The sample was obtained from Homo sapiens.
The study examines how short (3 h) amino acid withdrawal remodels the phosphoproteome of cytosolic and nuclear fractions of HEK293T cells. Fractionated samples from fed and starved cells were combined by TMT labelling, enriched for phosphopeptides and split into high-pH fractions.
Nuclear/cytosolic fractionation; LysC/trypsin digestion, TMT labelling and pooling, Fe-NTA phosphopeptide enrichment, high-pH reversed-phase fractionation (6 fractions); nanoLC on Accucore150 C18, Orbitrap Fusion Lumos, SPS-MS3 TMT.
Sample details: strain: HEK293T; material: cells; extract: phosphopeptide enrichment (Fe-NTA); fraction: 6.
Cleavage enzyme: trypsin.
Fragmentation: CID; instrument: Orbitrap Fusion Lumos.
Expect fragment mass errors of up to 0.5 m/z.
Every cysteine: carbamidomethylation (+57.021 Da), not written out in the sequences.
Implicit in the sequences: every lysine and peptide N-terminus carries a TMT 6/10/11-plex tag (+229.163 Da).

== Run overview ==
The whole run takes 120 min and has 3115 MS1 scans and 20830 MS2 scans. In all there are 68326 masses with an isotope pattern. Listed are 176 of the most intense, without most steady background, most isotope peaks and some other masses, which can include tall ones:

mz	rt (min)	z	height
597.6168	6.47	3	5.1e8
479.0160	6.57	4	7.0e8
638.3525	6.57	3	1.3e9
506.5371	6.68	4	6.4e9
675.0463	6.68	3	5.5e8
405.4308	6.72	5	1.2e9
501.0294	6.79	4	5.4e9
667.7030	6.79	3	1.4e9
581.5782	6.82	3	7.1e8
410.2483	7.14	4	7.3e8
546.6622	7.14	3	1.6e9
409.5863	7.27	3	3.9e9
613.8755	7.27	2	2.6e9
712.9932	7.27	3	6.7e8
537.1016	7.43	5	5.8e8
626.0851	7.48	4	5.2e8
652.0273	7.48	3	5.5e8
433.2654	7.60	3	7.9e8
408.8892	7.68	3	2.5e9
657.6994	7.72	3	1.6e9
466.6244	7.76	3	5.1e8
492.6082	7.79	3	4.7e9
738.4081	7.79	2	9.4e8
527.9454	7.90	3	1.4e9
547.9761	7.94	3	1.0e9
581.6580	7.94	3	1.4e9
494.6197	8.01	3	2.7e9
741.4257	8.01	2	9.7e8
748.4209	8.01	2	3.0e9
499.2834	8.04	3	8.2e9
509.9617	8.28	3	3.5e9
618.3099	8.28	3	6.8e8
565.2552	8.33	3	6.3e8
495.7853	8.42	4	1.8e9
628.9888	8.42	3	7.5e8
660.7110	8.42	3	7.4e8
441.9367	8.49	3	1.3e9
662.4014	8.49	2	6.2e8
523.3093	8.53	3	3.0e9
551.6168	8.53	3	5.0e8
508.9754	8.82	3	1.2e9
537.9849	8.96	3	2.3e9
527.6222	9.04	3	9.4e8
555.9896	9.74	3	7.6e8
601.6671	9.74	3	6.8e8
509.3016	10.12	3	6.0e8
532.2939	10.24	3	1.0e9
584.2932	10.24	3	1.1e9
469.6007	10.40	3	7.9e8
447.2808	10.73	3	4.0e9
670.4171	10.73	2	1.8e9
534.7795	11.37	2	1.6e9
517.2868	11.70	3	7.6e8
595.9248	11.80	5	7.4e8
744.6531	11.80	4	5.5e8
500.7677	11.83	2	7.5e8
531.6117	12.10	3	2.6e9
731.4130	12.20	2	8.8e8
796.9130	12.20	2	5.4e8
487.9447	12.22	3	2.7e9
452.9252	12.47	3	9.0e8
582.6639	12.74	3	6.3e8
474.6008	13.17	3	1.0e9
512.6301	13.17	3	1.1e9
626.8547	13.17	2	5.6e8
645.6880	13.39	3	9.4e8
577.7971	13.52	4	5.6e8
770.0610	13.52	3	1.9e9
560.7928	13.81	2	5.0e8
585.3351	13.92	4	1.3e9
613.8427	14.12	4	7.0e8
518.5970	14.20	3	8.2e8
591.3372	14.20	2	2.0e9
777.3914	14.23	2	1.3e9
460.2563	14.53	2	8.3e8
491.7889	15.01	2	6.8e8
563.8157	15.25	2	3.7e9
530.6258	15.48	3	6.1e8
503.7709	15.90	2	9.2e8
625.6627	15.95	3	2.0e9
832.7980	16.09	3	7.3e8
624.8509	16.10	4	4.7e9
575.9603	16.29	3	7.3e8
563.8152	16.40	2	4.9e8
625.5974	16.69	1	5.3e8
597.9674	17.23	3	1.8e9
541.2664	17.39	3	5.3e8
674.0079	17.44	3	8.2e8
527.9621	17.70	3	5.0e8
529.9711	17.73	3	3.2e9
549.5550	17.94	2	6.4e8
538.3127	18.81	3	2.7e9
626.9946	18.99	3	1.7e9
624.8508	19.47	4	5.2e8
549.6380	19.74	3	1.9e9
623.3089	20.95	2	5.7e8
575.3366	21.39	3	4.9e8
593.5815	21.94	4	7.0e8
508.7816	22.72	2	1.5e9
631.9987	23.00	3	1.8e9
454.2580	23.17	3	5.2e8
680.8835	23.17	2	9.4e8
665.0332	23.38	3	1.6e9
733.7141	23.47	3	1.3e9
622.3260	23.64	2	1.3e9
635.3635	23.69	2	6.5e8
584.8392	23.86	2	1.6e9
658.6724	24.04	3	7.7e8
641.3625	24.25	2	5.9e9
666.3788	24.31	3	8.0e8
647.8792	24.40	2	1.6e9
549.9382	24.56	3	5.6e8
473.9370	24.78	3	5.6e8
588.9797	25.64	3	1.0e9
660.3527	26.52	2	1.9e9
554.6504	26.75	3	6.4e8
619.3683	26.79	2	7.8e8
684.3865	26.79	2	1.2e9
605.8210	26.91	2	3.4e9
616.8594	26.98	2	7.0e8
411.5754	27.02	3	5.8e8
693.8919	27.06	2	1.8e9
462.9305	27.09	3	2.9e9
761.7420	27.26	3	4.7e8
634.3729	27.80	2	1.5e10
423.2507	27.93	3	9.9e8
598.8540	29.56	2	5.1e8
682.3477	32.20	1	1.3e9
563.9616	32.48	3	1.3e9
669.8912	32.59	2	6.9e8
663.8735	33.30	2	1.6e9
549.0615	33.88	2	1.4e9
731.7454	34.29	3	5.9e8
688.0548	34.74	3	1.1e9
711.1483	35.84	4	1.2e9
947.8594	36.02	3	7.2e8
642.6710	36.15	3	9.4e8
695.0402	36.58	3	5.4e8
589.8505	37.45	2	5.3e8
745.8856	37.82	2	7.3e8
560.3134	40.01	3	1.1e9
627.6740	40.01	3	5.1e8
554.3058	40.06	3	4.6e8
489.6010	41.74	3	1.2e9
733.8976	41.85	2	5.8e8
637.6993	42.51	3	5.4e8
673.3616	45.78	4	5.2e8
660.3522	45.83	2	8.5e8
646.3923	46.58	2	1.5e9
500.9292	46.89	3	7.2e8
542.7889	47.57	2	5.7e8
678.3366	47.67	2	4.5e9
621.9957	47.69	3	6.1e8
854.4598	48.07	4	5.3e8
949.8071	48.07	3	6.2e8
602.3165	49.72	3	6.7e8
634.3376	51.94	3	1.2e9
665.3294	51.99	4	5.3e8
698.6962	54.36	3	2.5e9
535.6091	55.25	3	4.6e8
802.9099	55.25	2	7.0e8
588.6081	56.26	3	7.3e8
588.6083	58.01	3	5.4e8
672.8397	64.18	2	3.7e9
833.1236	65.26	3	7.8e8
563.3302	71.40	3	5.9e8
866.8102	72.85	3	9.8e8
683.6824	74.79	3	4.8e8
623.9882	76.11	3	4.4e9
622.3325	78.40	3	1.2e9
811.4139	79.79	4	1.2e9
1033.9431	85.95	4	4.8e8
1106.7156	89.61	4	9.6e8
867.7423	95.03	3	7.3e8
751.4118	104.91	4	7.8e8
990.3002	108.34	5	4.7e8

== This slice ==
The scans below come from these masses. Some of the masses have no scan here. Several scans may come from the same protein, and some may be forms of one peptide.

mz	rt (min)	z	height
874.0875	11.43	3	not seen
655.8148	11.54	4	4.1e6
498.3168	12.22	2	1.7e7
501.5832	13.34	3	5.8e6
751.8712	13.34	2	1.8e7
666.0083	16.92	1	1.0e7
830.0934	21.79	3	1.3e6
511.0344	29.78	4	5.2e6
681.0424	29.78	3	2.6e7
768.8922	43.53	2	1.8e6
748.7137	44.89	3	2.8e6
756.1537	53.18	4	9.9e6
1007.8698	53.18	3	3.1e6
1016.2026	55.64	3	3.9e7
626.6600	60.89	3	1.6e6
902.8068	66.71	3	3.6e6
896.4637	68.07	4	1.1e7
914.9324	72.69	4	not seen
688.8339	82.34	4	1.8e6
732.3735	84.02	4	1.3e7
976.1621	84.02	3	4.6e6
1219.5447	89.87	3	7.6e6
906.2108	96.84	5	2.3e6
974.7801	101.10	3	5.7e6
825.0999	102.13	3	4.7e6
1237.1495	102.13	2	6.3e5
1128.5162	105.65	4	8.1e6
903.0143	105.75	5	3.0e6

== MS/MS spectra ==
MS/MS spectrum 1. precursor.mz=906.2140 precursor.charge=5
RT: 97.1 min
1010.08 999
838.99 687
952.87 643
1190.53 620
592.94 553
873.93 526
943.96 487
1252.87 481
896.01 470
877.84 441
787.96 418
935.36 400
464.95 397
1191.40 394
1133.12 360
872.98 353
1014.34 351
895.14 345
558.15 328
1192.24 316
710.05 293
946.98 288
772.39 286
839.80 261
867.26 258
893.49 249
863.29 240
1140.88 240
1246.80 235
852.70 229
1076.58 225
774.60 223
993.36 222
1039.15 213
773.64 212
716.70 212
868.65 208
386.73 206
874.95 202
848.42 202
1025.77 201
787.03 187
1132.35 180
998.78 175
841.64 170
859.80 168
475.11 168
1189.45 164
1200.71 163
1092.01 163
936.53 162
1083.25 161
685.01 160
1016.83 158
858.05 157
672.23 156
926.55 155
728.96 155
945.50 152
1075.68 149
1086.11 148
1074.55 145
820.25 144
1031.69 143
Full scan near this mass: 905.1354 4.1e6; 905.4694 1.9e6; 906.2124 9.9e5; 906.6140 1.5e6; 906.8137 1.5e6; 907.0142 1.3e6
Putative IDs:
  NRPLLDFVSM(+15.99)EELNDMDDYDS(+79.97)EDDNDWRPTVVK (85%)
  NRPLLDFVSM(+15.99)EELNDMDDY(+79.97)DSEDDNDWRPTVVK (5%)
  NRPLLDFVSM(+15.99)EELNDMDDYDSEDDNDWRPT(+79.97)VVK (5%)
From: PHD finger protein 14 (PHF14, O94880)
Fragment annotation, assuming the first: 386.73 is y5^2+, 464.95 is y6^2+, 592.94 is b8^2+, 710.05 is b10^2+, 772.39 is y5, 774.60 is b11^2+, 838.99 is b12^2+, 1010.08 is b15^2+, 1074.55 is y15^2+, 1075.68 is b16^2+, 1083.25 is y16-98^2+, 1132.35 is y16^2+, 1133.12 is b17^2+, 1189.45 is y17^2+, 1190.53 is b18^2+

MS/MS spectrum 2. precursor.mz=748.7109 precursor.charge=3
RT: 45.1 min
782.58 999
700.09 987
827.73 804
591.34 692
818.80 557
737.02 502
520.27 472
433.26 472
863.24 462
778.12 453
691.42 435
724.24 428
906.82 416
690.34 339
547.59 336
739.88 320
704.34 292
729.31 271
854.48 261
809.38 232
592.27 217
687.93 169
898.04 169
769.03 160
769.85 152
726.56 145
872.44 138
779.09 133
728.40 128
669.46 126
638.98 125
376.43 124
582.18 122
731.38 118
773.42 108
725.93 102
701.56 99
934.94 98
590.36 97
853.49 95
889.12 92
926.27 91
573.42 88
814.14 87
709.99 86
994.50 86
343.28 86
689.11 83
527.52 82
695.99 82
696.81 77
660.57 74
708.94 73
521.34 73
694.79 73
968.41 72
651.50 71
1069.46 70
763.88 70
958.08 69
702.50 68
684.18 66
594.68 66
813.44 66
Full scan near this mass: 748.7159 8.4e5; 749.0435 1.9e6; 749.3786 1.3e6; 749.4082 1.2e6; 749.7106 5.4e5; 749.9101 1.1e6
Putative IDs:
  LPSAQT(+79.97)PNGTDYVASGK (90%)
  LPS(+79.97)AQTPNGTDYVASGK (5%)
From: Protein PRRC2C (PRRC2C, Q9Y520)
Fragment annotation, assuming the first: 343.28 is b1, 376.43 is y1, 433.26 is y2, 520.27 is y3, 521.34 is y3 isotope, 591.34 is y4, 592.27 is y4 isotope, 638.98 is b10^2+, 669.46 is y11^2+, 690.34 is y5, 726.56 is b5, 769.03 is b12-18^2+, 778.12 is b12^2+, 809.38 is b6-98, 814.14 is b14-98^2+, 827.73 is b13^2+, 853.49 is y6, 863.24 is b14^2+, 906.82 is b15^2+, 934.94 is b16^2+, 968.41 is y7, 1069.46 is y8

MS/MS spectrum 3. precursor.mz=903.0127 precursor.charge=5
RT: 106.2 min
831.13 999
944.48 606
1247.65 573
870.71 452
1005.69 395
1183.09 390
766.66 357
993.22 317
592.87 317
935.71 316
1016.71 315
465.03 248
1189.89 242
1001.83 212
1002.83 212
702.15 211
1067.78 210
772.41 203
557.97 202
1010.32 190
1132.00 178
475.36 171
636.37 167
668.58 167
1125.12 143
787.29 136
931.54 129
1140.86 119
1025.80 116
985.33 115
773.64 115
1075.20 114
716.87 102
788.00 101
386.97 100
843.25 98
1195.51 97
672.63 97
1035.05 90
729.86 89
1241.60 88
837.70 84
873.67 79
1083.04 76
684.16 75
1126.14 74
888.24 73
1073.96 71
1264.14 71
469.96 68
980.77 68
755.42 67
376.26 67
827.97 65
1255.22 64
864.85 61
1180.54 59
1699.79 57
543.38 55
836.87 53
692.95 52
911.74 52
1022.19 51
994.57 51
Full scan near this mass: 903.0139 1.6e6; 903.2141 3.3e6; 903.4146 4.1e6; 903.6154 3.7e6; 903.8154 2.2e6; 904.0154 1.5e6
Relative to scan 1, this peptide measures about 16.01 Da lighter. Shared peaks include scan 1's b8^2+, y5, y5^2+, y6^2+, y16^2+ and y17^2+. Moved by the same mass, divided by the ion's charge: that scan's b10^2+ to 702.15, b11^2+ to 766.66, b12^2+ to 831.13, b16^2+ to 1067.78, b17^2+ to 1125.12.
Putative IDs:
  NRPLLDFVSMEELNDMDDYDS(+79.97)EDDNDWRPTVVK (85%)
  NRPLLDFVSMEELNDMDDY(+79.97)DSEDDNDWRPTVVK (15%)
From: PHD finger protein 14 (PHF14, O94880)
Fragment annotation, assuming the first: 376.26 is y1, 386.97 is y5^2+, 465.03 is y6^2+, 469.96 is b6^2+, 475.36 is y2, 543.38 is b7^2+, 557.97 is y7^2+, 592.87 is b8^2+, 636.37 is b9^2+, 672.63 is y9^2+, 702.15 is b10^2+, 729.86 is y10^2+, 766.66 is b11^2+, 772.41 is y5, 831.13 is b12^2+, 911.74 is y6-17, 935.71 is y13^2+ or b14-18^2+, 944.48 is b14^2+, 993.22 is y14^2+ or b15-18^2+, 1025.80 is y15-98^2+, 1067.78 is b16^2+, 1083.04 is y16-98^2+, 1125.12 is b17^2+, 1132.00 is y16^2+, 1140.86 is y17-98^2+, 1180.54 is y17-18^2+, 1189.89 is y17^2+, 1247.65 is b28^3+

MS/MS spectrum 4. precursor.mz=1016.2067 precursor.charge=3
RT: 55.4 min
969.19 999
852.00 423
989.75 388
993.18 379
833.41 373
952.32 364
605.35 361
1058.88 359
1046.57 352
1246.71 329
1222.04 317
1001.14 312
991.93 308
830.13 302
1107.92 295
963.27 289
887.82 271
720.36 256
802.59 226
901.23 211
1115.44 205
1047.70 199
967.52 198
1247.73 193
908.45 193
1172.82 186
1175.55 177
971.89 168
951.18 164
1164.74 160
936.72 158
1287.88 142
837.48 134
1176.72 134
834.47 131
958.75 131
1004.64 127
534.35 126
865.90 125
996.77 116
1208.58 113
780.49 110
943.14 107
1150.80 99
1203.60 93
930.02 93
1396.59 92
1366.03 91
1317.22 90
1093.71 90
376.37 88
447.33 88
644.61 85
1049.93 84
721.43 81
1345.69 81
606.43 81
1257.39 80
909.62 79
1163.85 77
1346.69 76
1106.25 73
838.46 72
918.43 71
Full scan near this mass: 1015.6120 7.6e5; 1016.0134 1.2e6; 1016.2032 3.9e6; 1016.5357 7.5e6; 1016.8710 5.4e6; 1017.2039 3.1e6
Putative IDs:
  SPRPTSAPAIT(+79.97)QGQVAEGGVLDASAK (65%)
  S(+79.97)PRPTSAPAITQGQVAEGGVLDASAK (15%)
  SPRPTS(+79.97)APAITQGQVAEGGVLDASAK (5%)
  anything else (15%)
From: Protein 4.1 (EPB41, P11171)
Fragment annotation, assuming the first: 376.37 is y1, 447.33 is y2, 534.35 is y3, 605.35 is y4, 606.43 is y4 isotope, 720.36 is y5, 721.43 is y5 isotope, 802.59 is b14-98^2+, 830.13 is y15^2+, 833.41 is y6, 834.47 is y6 isotope, 837.48 is b6-18, 901.23 is b15^2+, 908.45 is b7-18, 909.62 is b7-18 isotope, 936.72 is b16^2+, 952.32 is b17-98^2+, 989.75 is y8, 991.93 is b17-18^2+, 1001.14 is b17^2+, 1046.57 is y9, 1047.70 is y9 isotope, 1058.88 is b20-98^2+, 1163.85 is b21^2+, 1172.82 is b22-98^2+, 1175.55 is y10, 1176.72 is y10 isotope, 1208.58 is b23-98^2+, 1222.04 is b22^2+, 1246.71 is y11, 1247.73 is y11 isotope, 1257.39 is b23^2+, 1317.22 is y24^2+, 1345.69 is y12, 1346.69 is y12 isotope, 1366.03 is y25^2+

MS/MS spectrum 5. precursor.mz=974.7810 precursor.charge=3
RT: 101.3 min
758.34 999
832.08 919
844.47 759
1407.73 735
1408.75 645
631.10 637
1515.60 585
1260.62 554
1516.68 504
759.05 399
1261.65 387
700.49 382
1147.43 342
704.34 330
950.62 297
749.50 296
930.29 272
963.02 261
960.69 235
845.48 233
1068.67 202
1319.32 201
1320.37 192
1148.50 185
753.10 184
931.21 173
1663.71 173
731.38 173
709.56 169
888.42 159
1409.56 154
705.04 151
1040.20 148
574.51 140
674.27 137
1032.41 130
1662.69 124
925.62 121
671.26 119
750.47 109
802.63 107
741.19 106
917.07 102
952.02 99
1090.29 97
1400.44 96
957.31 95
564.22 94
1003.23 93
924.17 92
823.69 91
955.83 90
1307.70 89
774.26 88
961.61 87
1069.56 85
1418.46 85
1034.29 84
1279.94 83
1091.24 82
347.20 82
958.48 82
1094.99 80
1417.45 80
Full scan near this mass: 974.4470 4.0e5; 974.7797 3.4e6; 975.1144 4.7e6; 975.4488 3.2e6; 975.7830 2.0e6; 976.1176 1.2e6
Putative IDs:
  AELMGISTDIFPVDNSDTSS(+79.97)SVDGR (35%)
  AELMGISTDIFPVDNSDTSSS(+79.97)VDGR (35%)
  AELMGISTDIFPVDNSDTS(+79.97)SSVDGR (20%)
From: PHD finger protein 14 (PHF14, O94880)
Fragment annotation, assuming the first: 347.20 is y3, 674.27 is b4, 704.34 is b11^2+, 709.56 is y14-98^2+ or y13^2+, 731.38 is b5, 749.50 is y14-18^2+, 753.10 is b12^2+, 758.34 is y14^2+, 802.63 is b13^2+, 832.08 is y15^2+, 844.47 is b6, 845.48 is b6 isotope, 888.42 is y8 or y16^2+, 917.07 is b15^2+, 960.69 is b16^2+, 1003.23 is y9, 1032.41 is b8, 1040.20 is y19^2+, 1068.67 is b18^2+, 1090.29 is y10, 1091.24 is y10 isotope, 1147.43 is b9, 1148.50 is b9 isotope, 1260.62 is b10, 1261.65 is b10 isotope, 1319.32 is y12, 1320.37 is y12 isotope, 1407.73 is b11, 1408.75 is b11 isotope, 1417.45 is y14-98, 1418.46 is y13, 1515.60 is y14, 1516.68 is y14 isotope, 1662.69 is y15

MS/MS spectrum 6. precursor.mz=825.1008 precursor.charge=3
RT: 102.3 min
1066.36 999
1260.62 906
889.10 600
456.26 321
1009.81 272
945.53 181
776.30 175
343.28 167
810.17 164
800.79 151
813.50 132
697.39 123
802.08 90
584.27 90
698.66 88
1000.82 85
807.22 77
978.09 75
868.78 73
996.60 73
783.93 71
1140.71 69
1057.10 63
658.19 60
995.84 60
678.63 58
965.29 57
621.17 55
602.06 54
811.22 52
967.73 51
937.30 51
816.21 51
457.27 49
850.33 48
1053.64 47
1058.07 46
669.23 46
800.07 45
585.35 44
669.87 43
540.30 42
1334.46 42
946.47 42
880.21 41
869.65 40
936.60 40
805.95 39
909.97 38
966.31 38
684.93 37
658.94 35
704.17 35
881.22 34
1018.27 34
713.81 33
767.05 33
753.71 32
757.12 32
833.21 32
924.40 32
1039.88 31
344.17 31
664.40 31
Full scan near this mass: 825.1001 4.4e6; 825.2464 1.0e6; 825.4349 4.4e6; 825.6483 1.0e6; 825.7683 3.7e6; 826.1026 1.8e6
Putative IDs:
  T(+79.97)PLTQDPASITDNLLQLPAR (70%)
  TPLTQDPAS(+79.97)ITDNLLQLPAR (10%)
  TPLTQDPASIT(+79.97)DNLLQLPAR (5%)
  TPLT(+79.97)QDPASITDNLLQLPAR (5%)
From: Splicing factor ESS-2 homolog (ESS2, Q96DF8)
Fragment annotation, assuming the first: 343.28 is y3, 456.26 is y4, 457.27 is y4 isotope, 584.27 is y5, 585.35 is y5 isotope, 621.17 is b3, 697.39 is y6, 850.33 is b5, 889.10 is b14^2+, 924.40 is y8, 945.53 is b15^2+, 965.29 is b6, 966.31 is b6 isotope, 1009.81 is b16^2+, 1066.36 is b17^2+, 1140.71 is y10

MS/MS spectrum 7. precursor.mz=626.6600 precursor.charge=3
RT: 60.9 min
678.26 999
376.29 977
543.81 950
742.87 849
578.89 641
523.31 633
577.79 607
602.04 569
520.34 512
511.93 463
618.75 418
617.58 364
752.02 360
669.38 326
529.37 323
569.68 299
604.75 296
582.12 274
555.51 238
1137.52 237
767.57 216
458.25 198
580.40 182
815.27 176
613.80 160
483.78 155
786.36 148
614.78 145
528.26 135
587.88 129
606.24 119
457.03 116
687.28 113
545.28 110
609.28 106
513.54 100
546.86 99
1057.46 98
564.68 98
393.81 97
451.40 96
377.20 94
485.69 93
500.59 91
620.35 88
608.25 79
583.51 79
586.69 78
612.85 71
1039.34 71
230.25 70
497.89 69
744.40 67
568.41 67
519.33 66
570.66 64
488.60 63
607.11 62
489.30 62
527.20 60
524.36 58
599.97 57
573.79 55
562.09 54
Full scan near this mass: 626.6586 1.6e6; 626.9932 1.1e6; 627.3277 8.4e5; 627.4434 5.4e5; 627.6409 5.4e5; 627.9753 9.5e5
Putative IDs:
  TENLVDS(+79.97)SVTFK (80%)
  TENLVDSS(+79.97)VTFK (15%)
From: Vesicle-associated membrane protein 7 (VAMP7, P51809)
Fragment annotation, assuming the first: 376.29 is y1, 377.20 is y1 isotope, 451.40 is b6^2+, 485.69 is b7-98^2+, 489.30 is y6^2+, 497.89 is y7-98^2+, 523.31 is y2, 524.36 is y2 isotope, 529.37 is b8-98^2+, 546.86 is y7^2+, 618.75 is b9-18^2+, 669.38 is b10-18^2+ or b4-18, 678.26 is b10^2+, 687.28 is b4, 742.87 is b11-18^2+, 752.02 is b11^2+, 786.36 is b5, 1057.46 is b8-98, 1137.52 is b8-18

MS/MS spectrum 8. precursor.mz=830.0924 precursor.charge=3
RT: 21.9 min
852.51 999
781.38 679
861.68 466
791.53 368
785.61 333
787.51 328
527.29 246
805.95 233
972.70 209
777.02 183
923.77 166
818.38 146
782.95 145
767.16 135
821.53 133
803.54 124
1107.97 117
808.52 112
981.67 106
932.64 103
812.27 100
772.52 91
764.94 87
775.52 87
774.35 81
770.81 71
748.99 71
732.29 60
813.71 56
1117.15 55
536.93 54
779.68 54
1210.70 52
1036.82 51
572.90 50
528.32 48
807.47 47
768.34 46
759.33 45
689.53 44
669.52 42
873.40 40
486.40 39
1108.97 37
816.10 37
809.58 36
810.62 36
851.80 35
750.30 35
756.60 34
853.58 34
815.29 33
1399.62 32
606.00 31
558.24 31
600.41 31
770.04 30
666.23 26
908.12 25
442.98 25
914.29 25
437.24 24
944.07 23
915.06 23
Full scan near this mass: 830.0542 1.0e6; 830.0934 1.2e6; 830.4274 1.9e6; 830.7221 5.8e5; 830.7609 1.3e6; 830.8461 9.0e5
Putative IDs:
  ASVASEVST(+79.97)TSSTSKPPTGR (25%)
  ASVASEVSTT(+79.97)SSTSKPPTGR (20%)
  ASVASEVSTTSS(+79.97)TSKPPTGR (15%)
  ASVASEVSTTS(+79.97)STSKPPTGR (15%)
  anything else (25%)
From: Centrosomal protein of 170 kDa (CEP170, Q5SW79), if the peptide is right
Fragment annotation, assuming the first: 486.40 is y7^2+, 527.29 is y5, 528.32 is y5 isotope, 536.93 is y8^2+, 558.24 is b4, 572.90 is b10-98^2+, 764.94 is y12^2+, 774.35 is b6, 808.52 is y13^2+, 932.64 is b15-98^2+, 972.70 is b15-18^2+, 981.67 is b15^2+

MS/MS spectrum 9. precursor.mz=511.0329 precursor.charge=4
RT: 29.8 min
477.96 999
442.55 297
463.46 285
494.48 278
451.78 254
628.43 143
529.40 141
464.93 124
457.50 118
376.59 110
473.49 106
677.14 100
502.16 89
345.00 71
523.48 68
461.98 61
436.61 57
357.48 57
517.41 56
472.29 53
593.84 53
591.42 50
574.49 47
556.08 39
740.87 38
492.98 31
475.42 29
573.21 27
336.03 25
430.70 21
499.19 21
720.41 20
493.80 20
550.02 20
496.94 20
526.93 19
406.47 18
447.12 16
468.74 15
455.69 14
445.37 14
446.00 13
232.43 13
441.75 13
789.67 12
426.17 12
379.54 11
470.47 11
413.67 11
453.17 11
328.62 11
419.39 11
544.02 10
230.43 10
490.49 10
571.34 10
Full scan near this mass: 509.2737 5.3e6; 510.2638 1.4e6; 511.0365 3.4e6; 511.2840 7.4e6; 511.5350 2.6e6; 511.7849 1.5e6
Putative IDs:
  IEVKEES(+79.97)PQSK (99%)
From: Protein 4.1 (EPB41, P11171)
Fragment annotation: 345.00 is y4^2+, 376.59 is y1, 463.46 is y2, 464.93 is b4^2+, 472.29 is b2, 492.98 is y6^2+, 529.40 is b5^2+, 574.49 is y3-17, 591.42 is y3, 628.43 is b7-98^2+, 677.14 is b8-98^2+, 740.87 is b9-98^2+

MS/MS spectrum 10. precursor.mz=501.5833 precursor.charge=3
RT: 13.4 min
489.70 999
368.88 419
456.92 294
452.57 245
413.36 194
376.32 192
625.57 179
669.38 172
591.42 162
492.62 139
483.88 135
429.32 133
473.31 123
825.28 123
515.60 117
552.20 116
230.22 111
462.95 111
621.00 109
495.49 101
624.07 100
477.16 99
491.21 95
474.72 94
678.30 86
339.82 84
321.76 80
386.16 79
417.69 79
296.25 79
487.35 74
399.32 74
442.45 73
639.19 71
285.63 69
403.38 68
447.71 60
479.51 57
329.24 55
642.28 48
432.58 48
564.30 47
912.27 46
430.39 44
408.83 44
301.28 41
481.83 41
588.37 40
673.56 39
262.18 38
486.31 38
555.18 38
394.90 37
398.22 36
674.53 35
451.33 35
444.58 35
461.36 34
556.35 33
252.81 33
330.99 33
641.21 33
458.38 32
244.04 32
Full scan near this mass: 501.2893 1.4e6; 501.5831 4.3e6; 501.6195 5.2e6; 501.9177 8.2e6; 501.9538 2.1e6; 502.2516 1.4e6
Putative IDs:
  S(+79.97)QNWSSQK (99%)
From: PHD finger protein 14 (PHF14, O94880)
Fragment annotation: 339.82 is y4^2+, 368.88 is a1, 376.32 is y1, 413.36 is b4^2+, 451.33 is b6-98^2+, 456.92 is b5^2+, 486.31 is y2-18, 487.35 is y2-17, 489.70 is y6^2+, 491.21 is b6-18^2+, 515.60 is b7-98^2+, 591.42 is y3, 639.19 is b3, 678.30 is y4, 825.28 is b4, 912.27 is b5

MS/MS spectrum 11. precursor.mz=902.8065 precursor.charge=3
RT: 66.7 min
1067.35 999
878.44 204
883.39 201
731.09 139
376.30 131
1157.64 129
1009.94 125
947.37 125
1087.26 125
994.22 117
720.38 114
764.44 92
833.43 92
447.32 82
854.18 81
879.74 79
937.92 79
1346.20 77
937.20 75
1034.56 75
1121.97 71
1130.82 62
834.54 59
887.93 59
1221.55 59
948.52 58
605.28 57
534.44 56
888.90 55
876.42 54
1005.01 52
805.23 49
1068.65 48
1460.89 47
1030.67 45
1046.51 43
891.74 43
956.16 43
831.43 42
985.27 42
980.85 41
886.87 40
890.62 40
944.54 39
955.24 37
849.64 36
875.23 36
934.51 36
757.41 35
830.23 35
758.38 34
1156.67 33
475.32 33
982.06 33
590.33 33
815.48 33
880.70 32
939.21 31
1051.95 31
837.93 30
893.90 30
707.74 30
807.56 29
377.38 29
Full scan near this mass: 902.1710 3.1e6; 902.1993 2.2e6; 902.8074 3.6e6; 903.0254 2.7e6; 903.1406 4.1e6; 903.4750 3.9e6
Putative IDs:
  PTS(+79.97)APAITQGQVAEGGVLDASAK (65%)
  PT(+79.97)SAPAITQGQVAEGGVLDASAK (30%)
From: Protein 4.1 (EPB41, P11171)
Fragment annotation, assuming the first: 376.30 is y1, 377.38 is y1 isotope, 447.32 is y2, 534.44 is y3, 605.28 is y4, 720.38 is y5, 731.09 is b12^2+, 815.48 is y6-18, 830.23 is y15^2+, 833.43 is y6, 849.64 is b7-98, 887.93 is b16^2+, 937.20 is y17^2+, 947.37 is b7, 948.52 is b7 isotope, 994.22 is b18^2+, 1046.51 is y9, 1087.26 is b20^2+, 1460.89 is b12

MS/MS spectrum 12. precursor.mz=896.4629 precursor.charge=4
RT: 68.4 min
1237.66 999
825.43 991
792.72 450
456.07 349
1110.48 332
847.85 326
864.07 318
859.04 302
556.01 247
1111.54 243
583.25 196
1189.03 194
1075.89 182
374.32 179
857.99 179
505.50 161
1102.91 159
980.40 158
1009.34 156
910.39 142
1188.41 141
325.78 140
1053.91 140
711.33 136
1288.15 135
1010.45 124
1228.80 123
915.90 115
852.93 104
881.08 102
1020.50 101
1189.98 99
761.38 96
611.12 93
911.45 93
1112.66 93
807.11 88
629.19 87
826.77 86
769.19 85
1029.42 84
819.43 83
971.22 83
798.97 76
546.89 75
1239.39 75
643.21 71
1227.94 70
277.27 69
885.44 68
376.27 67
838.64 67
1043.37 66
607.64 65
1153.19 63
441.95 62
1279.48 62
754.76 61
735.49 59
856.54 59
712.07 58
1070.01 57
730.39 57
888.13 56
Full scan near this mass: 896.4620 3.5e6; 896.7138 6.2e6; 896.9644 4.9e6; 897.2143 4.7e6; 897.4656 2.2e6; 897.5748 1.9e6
Putative IDs:
  EPPPPYVTPATFET(+79.97)PEVHAGTGVVGNKPR (40%)
  EPPPPYVTPAT(+79.97)FETPEVHAGTGVVGNKPR (35%)
  EPPPPYVT(+79.97)PATFETPEVHAGTGVVGNKPR (20%)
From: Splicing factor ESS-2 homolog (ESS2, Q96DF8)
Fragment annotation, assuming the first: 325.78 is b4^2+, 374.32 is b5^2+, 456.07 is b2, 583.25 is y15^3+, 629.19 is y3, 711.33 is y12^2+, 735.49 is y18^3+, 769.19 is y19^3+, 792.72 is y20^3+, 825.43 is y14^2+, 859.04 is y22^3+, 910.39 is b6, 911.45 is b6 isotope, 980.40 is y7-18 or y17-98^2+, 1009.34 is b7, 1010.45 is b7 isotope, 1029.42 is y17^2+, 1043.37 is y27^3+, 1102.91 is y18^2+, 1110.48 is b8, 1111.54 is b8 isotope, 1153.19 is y19^2+, 1189.03 is y20^2+, 1227.94 is y21-18^2+, 1288.15 is y23-98^2+ or y22^2+

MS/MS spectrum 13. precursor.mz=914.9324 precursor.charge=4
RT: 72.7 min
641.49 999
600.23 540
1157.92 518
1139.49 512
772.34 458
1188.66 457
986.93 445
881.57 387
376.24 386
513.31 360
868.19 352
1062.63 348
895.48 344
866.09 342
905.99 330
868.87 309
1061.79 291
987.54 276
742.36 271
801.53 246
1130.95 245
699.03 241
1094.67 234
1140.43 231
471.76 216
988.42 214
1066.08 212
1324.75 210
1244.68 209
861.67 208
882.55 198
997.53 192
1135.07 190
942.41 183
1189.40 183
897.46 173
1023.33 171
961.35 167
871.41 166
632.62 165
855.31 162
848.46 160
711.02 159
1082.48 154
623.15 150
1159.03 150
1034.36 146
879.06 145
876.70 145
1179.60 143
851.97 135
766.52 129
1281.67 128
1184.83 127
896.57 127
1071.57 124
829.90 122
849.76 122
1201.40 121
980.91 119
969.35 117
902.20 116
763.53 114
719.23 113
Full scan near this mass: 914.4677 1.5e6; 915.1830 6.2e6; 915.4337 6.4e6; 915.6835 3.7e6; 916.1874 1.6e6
Putative IDs:
  TEAS(+79.97)PESMLSPSHGSNPIEDPLEAETQHK (65%)
  TEASPESMLS(+79.97)PSHGSNPIEDPLEAETQHK (20%)
  T(+79.97)EASPESMLSPSHGSNPIEDPLEAETQHK (10%)
  TEASPES(+79.97)MLSPSHGSNPIEDPLEAETQHK (5%)
From: Isoform 2 of Bromodomain-containing protein 8 (BRD8, Q9H0E9-2) (or a close relative)
Fragment annotation, assuming the first: 376.24 is y1, 471.76 is y6^2+, 513.31 is y2, 600.23 is b4-98, 641.49 is y3, 699.03 is y10^2+, 742.36 is y4, 763.53 is y11^2+, 772.34 is y19^3+, 801.53 is y20^3+, 851.97 is b14-18^2+, 855.31 is b15-98^2+, 871.41 is y5, 895.48 is b15-18^2+, 942.41 is y6, 961.35 is b16^2+ or b17-98^2+, 969.35 is y15^2+, 997.53 is y16^2+, 1066.08 is y17^2+, 1071.57 is y7, 1094.67 is b28^3+, 1130.95 is b19^2+, 1139.49 is b20-98^2+, 1157.92 is y19^2+, 1179.60 is b20-18^2+, 1184.83 is y8, 1188.66 is b20^2+, 1244.68 is b10-98 or b22-98^2+, 1281.67 is y9

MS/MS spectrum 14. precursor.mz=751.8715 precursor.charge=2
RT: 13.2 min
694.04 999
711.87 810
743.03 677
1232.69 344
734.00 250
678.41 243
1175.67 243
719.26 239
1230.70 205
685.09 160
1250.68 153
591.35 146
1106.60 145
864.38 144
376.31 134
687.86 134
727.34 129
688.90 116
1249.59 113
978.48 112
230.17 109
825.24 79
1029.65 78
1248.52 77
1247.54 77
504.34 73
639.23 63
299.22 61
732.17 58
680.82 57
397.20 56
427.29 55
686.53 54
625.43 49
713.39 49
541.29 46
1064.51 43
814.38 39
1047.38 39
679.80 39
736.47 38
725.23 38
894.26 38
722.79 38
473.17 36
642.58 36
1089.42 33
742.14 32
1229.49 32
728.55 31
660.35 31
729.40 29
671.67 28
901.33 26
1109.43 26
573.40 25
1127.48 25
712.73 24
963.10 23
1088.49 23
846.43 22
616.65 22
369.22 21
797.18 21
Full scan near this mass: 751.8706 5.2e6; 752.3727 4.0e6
The same neutral mass as scan 10, in a different charge state and at about the same time. Recurring here: scan 10's b3, b4, y1, y3 and y4.
Putative IDs:
  S(+79.97)QNWSSQK (99%)
From: PHD finger protein 14 (PHF14, O94880)
Fragment annotation: 369.22 is a1, 376.31 is y1, 397.20 is b1, 427.29 is b2-98, 504.34 is y2, 541.29 is b3-98, 573.40 is y3-18, 591.35 is y3, 639.23 is b3, 660.35 is y4-18, 678.41 is y4, 727.34 is b4-98, 743.03 is prec-18^2+, 814.38 is b5-98, 825.24 is b4, 846.43 is y5-18, 864.38 is y5, 894.26 is b5-18, 901.33 is b6-98, 978.48 is y6, 1088.49 is y7-18, 1106.60 is y7, 1109.43 is b7-18, 1127.48 is b7

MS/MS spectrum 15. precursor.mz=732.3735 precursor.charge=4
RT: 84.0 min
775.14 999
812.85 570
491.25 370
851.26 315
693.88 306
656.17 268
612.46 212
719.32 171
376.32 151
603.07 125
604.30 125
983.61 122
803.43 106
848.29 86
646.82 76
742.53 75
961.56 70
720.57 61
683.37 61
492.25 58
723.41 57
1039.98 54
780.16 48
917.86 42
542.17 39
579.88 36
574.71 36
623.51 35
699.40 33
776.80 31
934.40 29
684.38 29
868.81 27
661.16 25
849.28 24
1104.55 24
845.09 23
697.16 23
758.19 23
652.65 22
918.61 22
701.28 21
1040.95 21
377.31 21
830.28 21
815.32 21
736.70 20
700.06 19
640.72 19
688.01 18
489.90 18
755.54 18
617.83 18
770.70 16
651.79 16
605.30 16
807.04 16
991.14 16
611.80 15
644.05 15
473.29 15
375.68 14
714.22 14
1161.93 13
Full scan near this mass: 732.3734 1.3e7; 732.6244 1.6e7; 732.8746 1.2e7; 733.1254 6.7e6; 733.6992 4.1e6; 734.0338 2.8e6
Putative IDs:
  LDGENIYIRHS(+79.97)NLMLEDLDK (98%)
From: Protein 4.1 (EPB41, P11171)
Fragment annotation: 376.32 is y1, 377.31 is y1 isotope, 491.25 is y2, 492.25 is y2 isotope, 604.30 is y3, 605.30 is y3 isotope, 612.46 is b13^3+, 656.17 is b14^3+, 693.88 is b15^3+, 701.28 is y4-18, 719.32 is y4, 758.19 is b5, 775.14 is b17^3+, 803.43 is y11-18^2+, 848.29 is y5, 849.28 is y5 isotope, 851.26 is b19^3+, 868.81 is b13-98^2+, 917.86 is b13^2+, 934.40 is b14-98^2+, 961.56 is y6, 983.61 is b14^2+, 1039.98 is b15^2+, 1104.55 is b16^2+

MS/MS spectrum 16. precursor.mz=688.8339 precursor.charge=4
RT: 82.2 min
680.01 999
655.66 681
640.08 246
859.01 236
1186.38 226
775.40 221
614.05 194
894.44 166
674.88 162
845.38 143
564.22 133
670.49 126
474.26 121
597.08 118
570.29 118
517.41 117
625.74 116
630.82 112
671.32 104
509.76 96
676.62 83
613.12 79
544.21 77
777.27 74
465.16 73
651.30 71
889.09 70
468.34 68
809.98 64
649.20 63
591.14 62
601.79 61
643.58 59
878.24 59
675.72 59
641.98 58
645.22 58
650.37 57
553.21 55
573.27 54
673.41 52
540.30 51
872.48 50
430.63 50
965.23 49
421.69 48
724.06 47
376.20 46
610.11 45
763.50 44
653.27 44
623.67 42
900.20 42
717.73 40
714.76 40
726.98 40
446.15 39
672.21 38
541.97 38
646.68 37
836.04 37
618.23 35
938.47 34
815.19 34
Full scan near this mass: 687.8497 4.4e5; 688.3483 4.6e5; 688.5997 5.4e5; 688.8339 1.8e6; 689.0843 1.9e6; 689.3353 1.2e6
Putative IDs:
  ESPFSTSAS(+79.97)PLLSGSQHFDVPPR (40%)
  ESPFSTS(+79.97)ASPLLSGSQHFDVPPR (25%)
  ESPFST(+79.97)SASPLLSGSQHFDVPPR (15%)
  ESPFS(+79.97)TSASPLLSGSQHFDVPPR (10%)
From: Exportin-1 (XPO1, O14980)
Fragment annotation, assuming the first: 446.15 is b2, 468.34 is y4, 517.41 is y14^3+, 570.29 is y10^2+, 614.05 is y11^2+, 625.74 is y17^3+, 655.66 is y19-98^3+, 670.49 is y12^2+, 726.98 is y13^2+, 775.40 is y14^2+, 777.27 is b5, 809.98 is y15-98^2+, 836.04 is b14^2+, 845.38 is y16-98^2+, 859.01 is y15^2+, 889.09 is y17-98^2+, 894.44 is y16^2+ or b16-98^2+

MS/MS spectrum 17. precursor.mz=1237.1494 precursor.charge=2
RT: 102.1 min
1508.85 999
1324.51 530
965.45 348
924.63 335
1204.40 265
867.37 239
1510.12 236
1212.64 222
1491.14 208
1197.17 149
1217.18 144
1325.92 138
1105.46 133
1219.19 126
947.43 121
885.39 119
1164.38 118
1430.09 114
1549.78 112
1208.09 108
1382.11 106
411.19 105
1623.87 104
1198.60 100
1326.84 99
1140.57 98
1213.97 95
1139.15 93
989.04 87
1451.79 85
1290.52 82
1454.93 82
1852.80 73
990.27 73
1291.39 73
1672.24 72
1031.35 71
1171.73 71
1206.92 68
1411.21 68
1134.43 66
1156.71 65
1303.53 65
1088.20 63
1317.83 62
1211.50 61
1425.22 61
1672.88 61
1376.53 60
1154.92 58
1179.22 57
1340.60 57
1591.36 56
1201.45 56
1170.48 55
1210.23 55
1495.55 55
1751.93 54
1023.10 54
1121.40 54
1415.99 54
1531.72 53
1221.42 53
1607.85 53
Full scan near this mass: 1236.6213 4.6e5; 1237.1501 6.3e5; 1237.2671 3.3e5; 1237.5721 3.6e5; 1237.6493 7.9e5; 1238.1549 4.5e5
Putative IDs:
  T(+79.97)PLTQDPASITDNLLQLPAR (80%)
  TPLT(+79.97)QDPASITDNLLQLPAR (10%)
From: Splicing factor ESS-2 homolog (ESS2, Q96DF8)
Fragment annotation, assuming the first: 411.19 is b1, 867.37 is b6-98 or y16-18^2+, 924.63 is y8, 947.43 is b6-18, 965.45 is b6, 1023.10 is y19-18^2+, 1105.46 is a8, 1140.57 is y10, 1451.79 is b12-98, 1508.85 is y14, 1531.72 is b12-18, 1549.78 is b12, 1623.87 is y15, 1751.93 is y16

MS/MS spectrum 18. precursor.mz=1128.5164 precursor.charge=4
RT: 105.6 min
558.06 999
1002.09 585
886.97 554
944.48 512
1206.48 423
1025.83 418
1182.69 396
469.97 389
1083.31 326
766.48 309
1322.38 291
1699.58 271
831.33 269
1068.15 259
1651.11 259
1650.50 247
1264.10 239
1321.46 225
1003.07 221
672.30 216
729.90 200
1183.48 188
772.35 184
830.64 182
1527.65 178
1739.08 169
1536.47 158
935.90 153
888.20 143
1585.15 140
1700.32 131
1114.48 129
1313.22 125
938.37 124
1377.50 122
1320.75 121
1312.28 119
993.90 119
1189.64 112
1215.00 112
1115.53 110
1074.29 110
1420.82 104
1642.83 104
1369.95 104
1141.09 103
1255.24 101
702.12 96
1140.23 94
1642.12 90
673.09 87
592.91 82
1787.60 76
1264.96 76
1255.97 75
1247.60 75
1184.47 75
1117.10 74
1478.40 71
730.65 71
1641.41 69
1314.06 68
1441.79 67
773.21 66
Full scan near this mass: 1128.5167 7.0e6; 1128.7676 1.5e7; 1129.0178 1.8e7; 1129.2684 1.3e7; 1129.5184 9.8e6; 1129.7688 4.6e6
The same neutral mass as scan 3, in a different charge state. Recurring here: that scan's b10^2+, b11^2+, b14^2+, y5, y7^2+, y9^2+, y10^2+ and y17^2+.
Putative IDs:
  NRPLLDFVSMEELNDMDDYDS(+79.97)EDDNDWRPTVVK (98%)
From: PHD finger protein 14 (PHF14, O94880)
Fragment annotation: 469.97 is b6^2+, 558.06 is y7^2+, 592.91 is b8^2+, 672.30 is y9^2+, 702.12 is b10^2+, 729.90 is y10^2+, 766.48 is b11^2+, 772.35 is y5, 773.21 is y5 isotope, 938.37 is b6, 944.48 is b14^2+, 1002.09 is b15^2+, 1025.83 is y15-98^2+, 1083.31 is y16-98^2+, 1114.48 is y7, 1115.53 is y7 isotope, 1182.69 is b18^2+, 1189.64 is y17^2+, 1206.48 is y18-98^2+, 1255.24 is y18^2+ or b19-18^2+, 1264.10 is b19^2+, 1320.75 is y20-98^2+, 1321.46 is b20^2+, 1369.95 is y20^2+, 1420.82 is b22-98^2+, 1478.40 is b23-98^2+, 1642.12 is b25^2+, 1642.83 is b12-18, 1650.50 is b26-98^2+, 1699.58 is b26^2+, 1787.60 is y27^2+

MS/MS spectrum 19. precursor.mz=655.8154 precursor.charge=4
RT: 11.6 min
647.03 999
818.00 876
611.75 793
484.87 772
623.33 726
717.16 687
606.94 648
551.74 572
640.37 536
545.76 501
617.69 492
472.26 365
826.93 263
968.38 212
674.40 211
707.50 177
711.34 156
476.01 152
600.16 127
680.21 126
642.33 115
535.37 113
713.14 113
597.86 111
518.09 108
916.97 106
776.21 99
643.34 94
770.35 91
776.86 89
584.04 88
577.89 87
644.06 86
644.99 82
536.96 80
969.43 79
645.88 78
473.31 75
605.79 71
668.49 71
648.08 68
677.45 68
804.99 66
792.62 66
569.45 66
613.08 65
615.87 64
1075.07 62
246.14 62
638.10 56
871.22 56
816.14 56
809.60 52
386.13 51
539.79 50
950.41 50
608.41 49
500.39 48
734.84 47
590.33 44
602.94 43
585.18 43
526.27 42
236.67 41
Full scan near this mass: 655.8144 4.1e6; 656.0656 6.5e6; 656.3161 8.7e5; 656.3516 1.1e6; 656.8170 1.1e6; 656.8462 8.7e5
Putative IDs:
  SS(+79.97)PVNNHHSPGQTPTLGQPEAR (50%)
  SSPVNNHHS(+79.97)PGQTPTLGQPEAR (25%)
  SSPVNNHHSPGQT(+79.97)PTLGQPEAR (20%)
  S(+79.97)SPVNNHHSPGQTPTLGQPEAR (5%)
From: Centrosomal protein of 170 kDa (CEP170, Q5SW79) (or a close relative)
Fragment annotation, assuming the first: 236.67 is y4^2+, 246.14 is y2, 386.13 is b2-98, 472.26 is y4, 473.31 is y4 isotope, 484.87 is y9^2+, 518.09 is b12^3+, 535.37 is y10^2+, 551.74 is b13^3+, 584.04 is b14^3+, 600.16 is y5, 617.69 is b15^3+, 674.40 is b17^3+, 680.21 is b4, 713.14 is y20^3+, 717.16 is b18^3+, 770.35 is y7, 776.21 is b12^2+ or b5-18, 818.00 is b13-18^2+, 826.93 is b13^2+, 871.22 is y8, 916.97 is b15-18^2+, 950.41 is y9-18, 968.38 is y9, 969.43 is y9 isotope

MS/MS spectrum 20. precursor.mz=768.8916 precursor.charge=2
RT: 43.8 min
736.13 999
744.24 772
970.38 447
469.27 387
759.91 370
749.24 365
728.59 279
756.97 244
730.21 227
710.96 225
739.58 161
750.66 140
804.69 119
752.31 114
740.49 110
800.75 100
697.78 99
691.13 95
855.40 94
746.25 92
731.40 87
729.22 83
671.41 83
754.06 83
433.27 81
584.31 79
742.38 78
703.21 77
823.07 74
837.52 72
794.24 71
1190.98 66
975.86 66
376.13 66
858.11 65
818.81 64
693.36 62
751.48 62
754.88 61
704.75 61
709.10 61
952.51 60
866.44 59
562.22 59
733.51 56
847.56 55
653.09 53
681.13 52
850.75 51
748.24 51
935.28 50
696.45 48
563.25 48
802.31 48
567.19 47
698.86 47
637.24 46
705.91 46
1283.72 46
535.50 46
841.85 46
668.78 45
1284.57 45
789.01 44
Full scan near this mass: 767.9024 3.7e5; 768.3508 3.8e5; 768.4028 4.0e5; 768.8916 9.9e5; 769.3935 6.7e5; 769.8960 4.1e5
Putative IDs:
  GLS(+79.97)PAMSPALQR (90%)
From: Splicing factor ESS-2 homolog (ESS2, Q96DF8)
Fragment annotation: 469.27 is b3-98 or y4-18, 584.31 is y5, 637.24 is b5-98, 671.41 is y6, 759.91 is prec-18^2+, 802.31 is y7, 855.40 is b7-98 or y8-18, 866.44 is b6, 935.28 is b7-18, 970.38 is y9

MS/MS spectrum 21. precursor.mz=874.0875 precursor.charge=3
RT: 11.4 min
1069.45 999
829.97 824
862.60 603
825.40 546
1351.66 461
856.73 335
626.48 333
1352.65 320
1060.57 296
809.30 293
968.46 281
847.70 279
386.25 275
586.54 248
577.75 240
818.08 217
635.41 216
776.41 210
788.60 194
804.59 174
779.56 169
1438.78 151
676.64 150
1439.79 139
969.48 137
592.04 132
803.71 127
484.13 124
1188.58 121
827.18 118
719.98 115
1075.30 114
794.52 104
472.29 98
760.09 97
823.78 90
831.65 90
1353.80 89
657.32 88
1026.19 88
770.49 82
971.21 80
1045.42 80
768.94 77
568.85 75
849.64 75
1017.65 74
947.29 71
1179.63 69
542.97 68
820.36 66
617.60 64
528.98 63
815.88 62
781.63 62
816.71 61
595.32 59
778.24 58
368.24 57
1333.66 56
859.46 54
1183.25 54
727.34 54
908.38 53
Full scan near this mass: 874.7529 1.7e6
Putative IDs:
  SS(+79.97)PVNNHHSPGQTPTLGQPEAR (85%)
  S(+79.97)SPVNNHHSPGQTPTLGQPEAR (15%)
From: Centrosomal protein of 170 kDa (CEP170, Q5SW79) (or a close relative)
Fragment annotation, assuming the first: 386.25 is b2-98, 472.29 is y4, 484.13 is b2, 542.97 is b8-98^2+, 586.54 is b9-98^2+, 592.04 is b8^2+, 657.32 is y6, 676.64 is y13^2+, 719.98 is y14^2+, 727.34 is b12-98^2+, 768.94 is y21^3+, 770.49 is y7, 776.41 is b12^2+ or b5-18, 778.24 is b13-98^2+, 779.56 is y15-18^2+, 788.60 is y15^2+, 794.52 is b5, 818.08 is b13-18^2+, 827.18 is b13^2+, 856.73 is y16^2+, 908.38 is b6, 947.29 is b7-98, 968.46 is y9, 969.48 is y9 isotope, 971.21 is y18^2+, 1026.19 is b18-98^2+, 1045.42 is b7, 1069.45 is y10, 1075.30 is b18^2+, 1333.66 is y13-18, 1351.66 is y13, 1352.65 is y13 isotope, 1438.78 is y14, 1439.79 is y14 isotope

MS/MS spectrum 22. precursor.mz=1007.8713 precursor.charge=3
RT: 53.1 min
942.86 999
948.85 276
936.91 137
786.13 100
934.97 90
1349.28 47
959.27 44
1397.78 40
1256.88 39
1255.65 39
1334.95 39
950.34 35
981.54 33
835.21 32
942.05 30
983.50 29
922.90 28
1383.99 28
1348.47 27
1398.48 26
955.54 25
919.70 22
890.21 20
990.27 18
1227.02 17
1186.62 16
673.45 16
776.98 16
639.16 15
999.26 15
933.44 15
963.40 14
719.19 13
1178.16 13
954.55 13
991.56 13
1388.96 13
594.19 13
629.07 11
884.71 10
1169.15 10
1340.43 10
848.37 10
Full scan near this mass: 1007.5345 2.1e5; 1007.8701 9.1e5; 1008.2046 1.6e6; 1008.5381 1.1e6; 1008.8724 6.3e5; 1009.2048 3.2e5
Putative IDs:
  IEVKEES(+79.97)PQS(+79.97)KAETELK (85%)
  anything else (15%)
From: Protein 4.1 (EPB41, P11171)
Fragment annotation: 786.13 is y10-98^2+, 835.21 is y10^2+, 919.70 is y6, 1255.65 is b7-98

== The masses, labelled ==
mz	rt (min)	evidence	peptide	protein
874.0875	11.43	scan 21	SS(+79.97)PVNNHHSPGQTPTLGQPEAR (site uncertain)	CEP170 (or a close relative)
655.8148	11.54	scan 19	SS(+79.97)PVNNHHSPGQTPTLGQPEAR (site uncertain)	CEP170 (or a close relative)
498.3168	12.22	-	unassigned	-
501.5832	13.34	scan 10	S(+79.97)QNWSSQK	PHF14
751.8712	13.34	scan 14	S(+79.97)QNWSSQK	PHF14
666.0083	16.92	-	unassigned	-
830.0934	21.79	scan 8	ASVASEVST(+79.97)TSSTSKPPTGR (only a guess)	CEP170, if the peptide is right
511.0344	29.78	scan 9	IEVKEES(+79.97)PQSK	EPB41
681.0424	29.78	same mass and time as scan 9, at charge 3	IEVKEES(+79.97)PQSK	EPB41
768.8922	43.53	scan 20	GLS(+79.97)PAMSPALQR	ESS2
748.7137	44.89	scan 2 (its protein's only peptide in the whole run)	LPSAQT(+79.97)PNGTDYVASGK (site uncertain)	PRRC2C (rests on one peptide)
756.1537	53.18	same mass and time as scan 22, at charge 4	IEVKEES(+79.97)PQS(+79.97)KAETELK	EPB41
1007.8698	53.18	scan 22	IEVKEES(+79.97)PQS(+79.97)KAETELK	EPB41
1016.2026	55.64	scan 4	SPRPTSAPAIT(+79.97)QGQVAEGGVLDASAK (site uncertain)	EPB41
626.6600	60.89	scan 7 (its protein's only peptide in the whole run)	TENLVDS(+79.97)SVTFK (site uncertain)	VAMP7 (rests on one peptide)
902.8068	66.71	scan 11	PTS(+79.97)APAITQGQVAEGGVLDASAK (site uncertain)	EPB41
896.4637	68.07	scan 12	EPPPPYVTPATFET(+79.97)PEVHAGTGVVGNKPR (site uncertain)	ESS2
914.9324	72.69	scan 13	TEAS(+79.97)PESMLSPSHGSNPIEDPLEAETQHK (site uncertain)	BRD8 (or a close relative)
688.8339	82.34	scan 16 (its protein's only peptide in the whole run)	ESPFSTSAS(+79.97)PLLSGSQHFDVPPR (site uncertain)	XPO1 (rests on one peptide)
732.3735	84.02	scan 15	LDGENIYIRHS(+79.97)NLMLEDLDK	EPB41
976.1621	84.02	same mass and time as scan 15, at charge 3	LDGENIYIRHS(+79.97)NLMLEDLDK	EPB41
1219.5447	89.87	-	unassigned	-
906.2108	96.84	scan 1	NRPLLDFVSM(+15.99)EELNDMDDYDS(+79.97)EDDNDWRPTVVK (site uncertain)	PHF14
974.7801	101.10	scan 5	AELMGISTDIFPVDNSDTSS(+79.97)SVDGR (site uncertain)	PHF14
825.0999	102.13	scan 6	T(+79.97)PLTQDPASITDNLLQLPAR (site uncertain)	ESS2
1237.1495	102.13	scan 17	T(+79.97)PLTQDPASITDNLLQLPAR (site uncertain)	ESS2
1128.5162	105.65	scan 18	NRPLLDFVSMEELNDMDDYDS(+79.97)EDDNDWRPTVVK	PHF14
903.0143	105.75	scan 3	NRPLLDFVSMEELNDMDDYDS(+79.97)EDDNDWRPTVVK (site uncertain)	PHF14

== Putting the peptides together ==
- Scans 1, 3, 5, 10, 14 and 18: 3 peptides of PHD finger protein 14 (PHF14, O94880). These scans cover residues 188-220, 308-315 and 583-607 of its 948 residues.
- Scans 4, 9, 11, 15 and 22: 5 peptides of Protein 4.1 (EPB41, P11171). These scans cover residues 182-198, 555-580 and 654-673 of its 864 residues.
- Scans 6, 12, 17 and 20: 3 peptides of Splicing factor ESS-2 homolog (ESS2, Q96DF8). These scans cover residues 97-125, 389-400 and 450-469 of its 476 residues.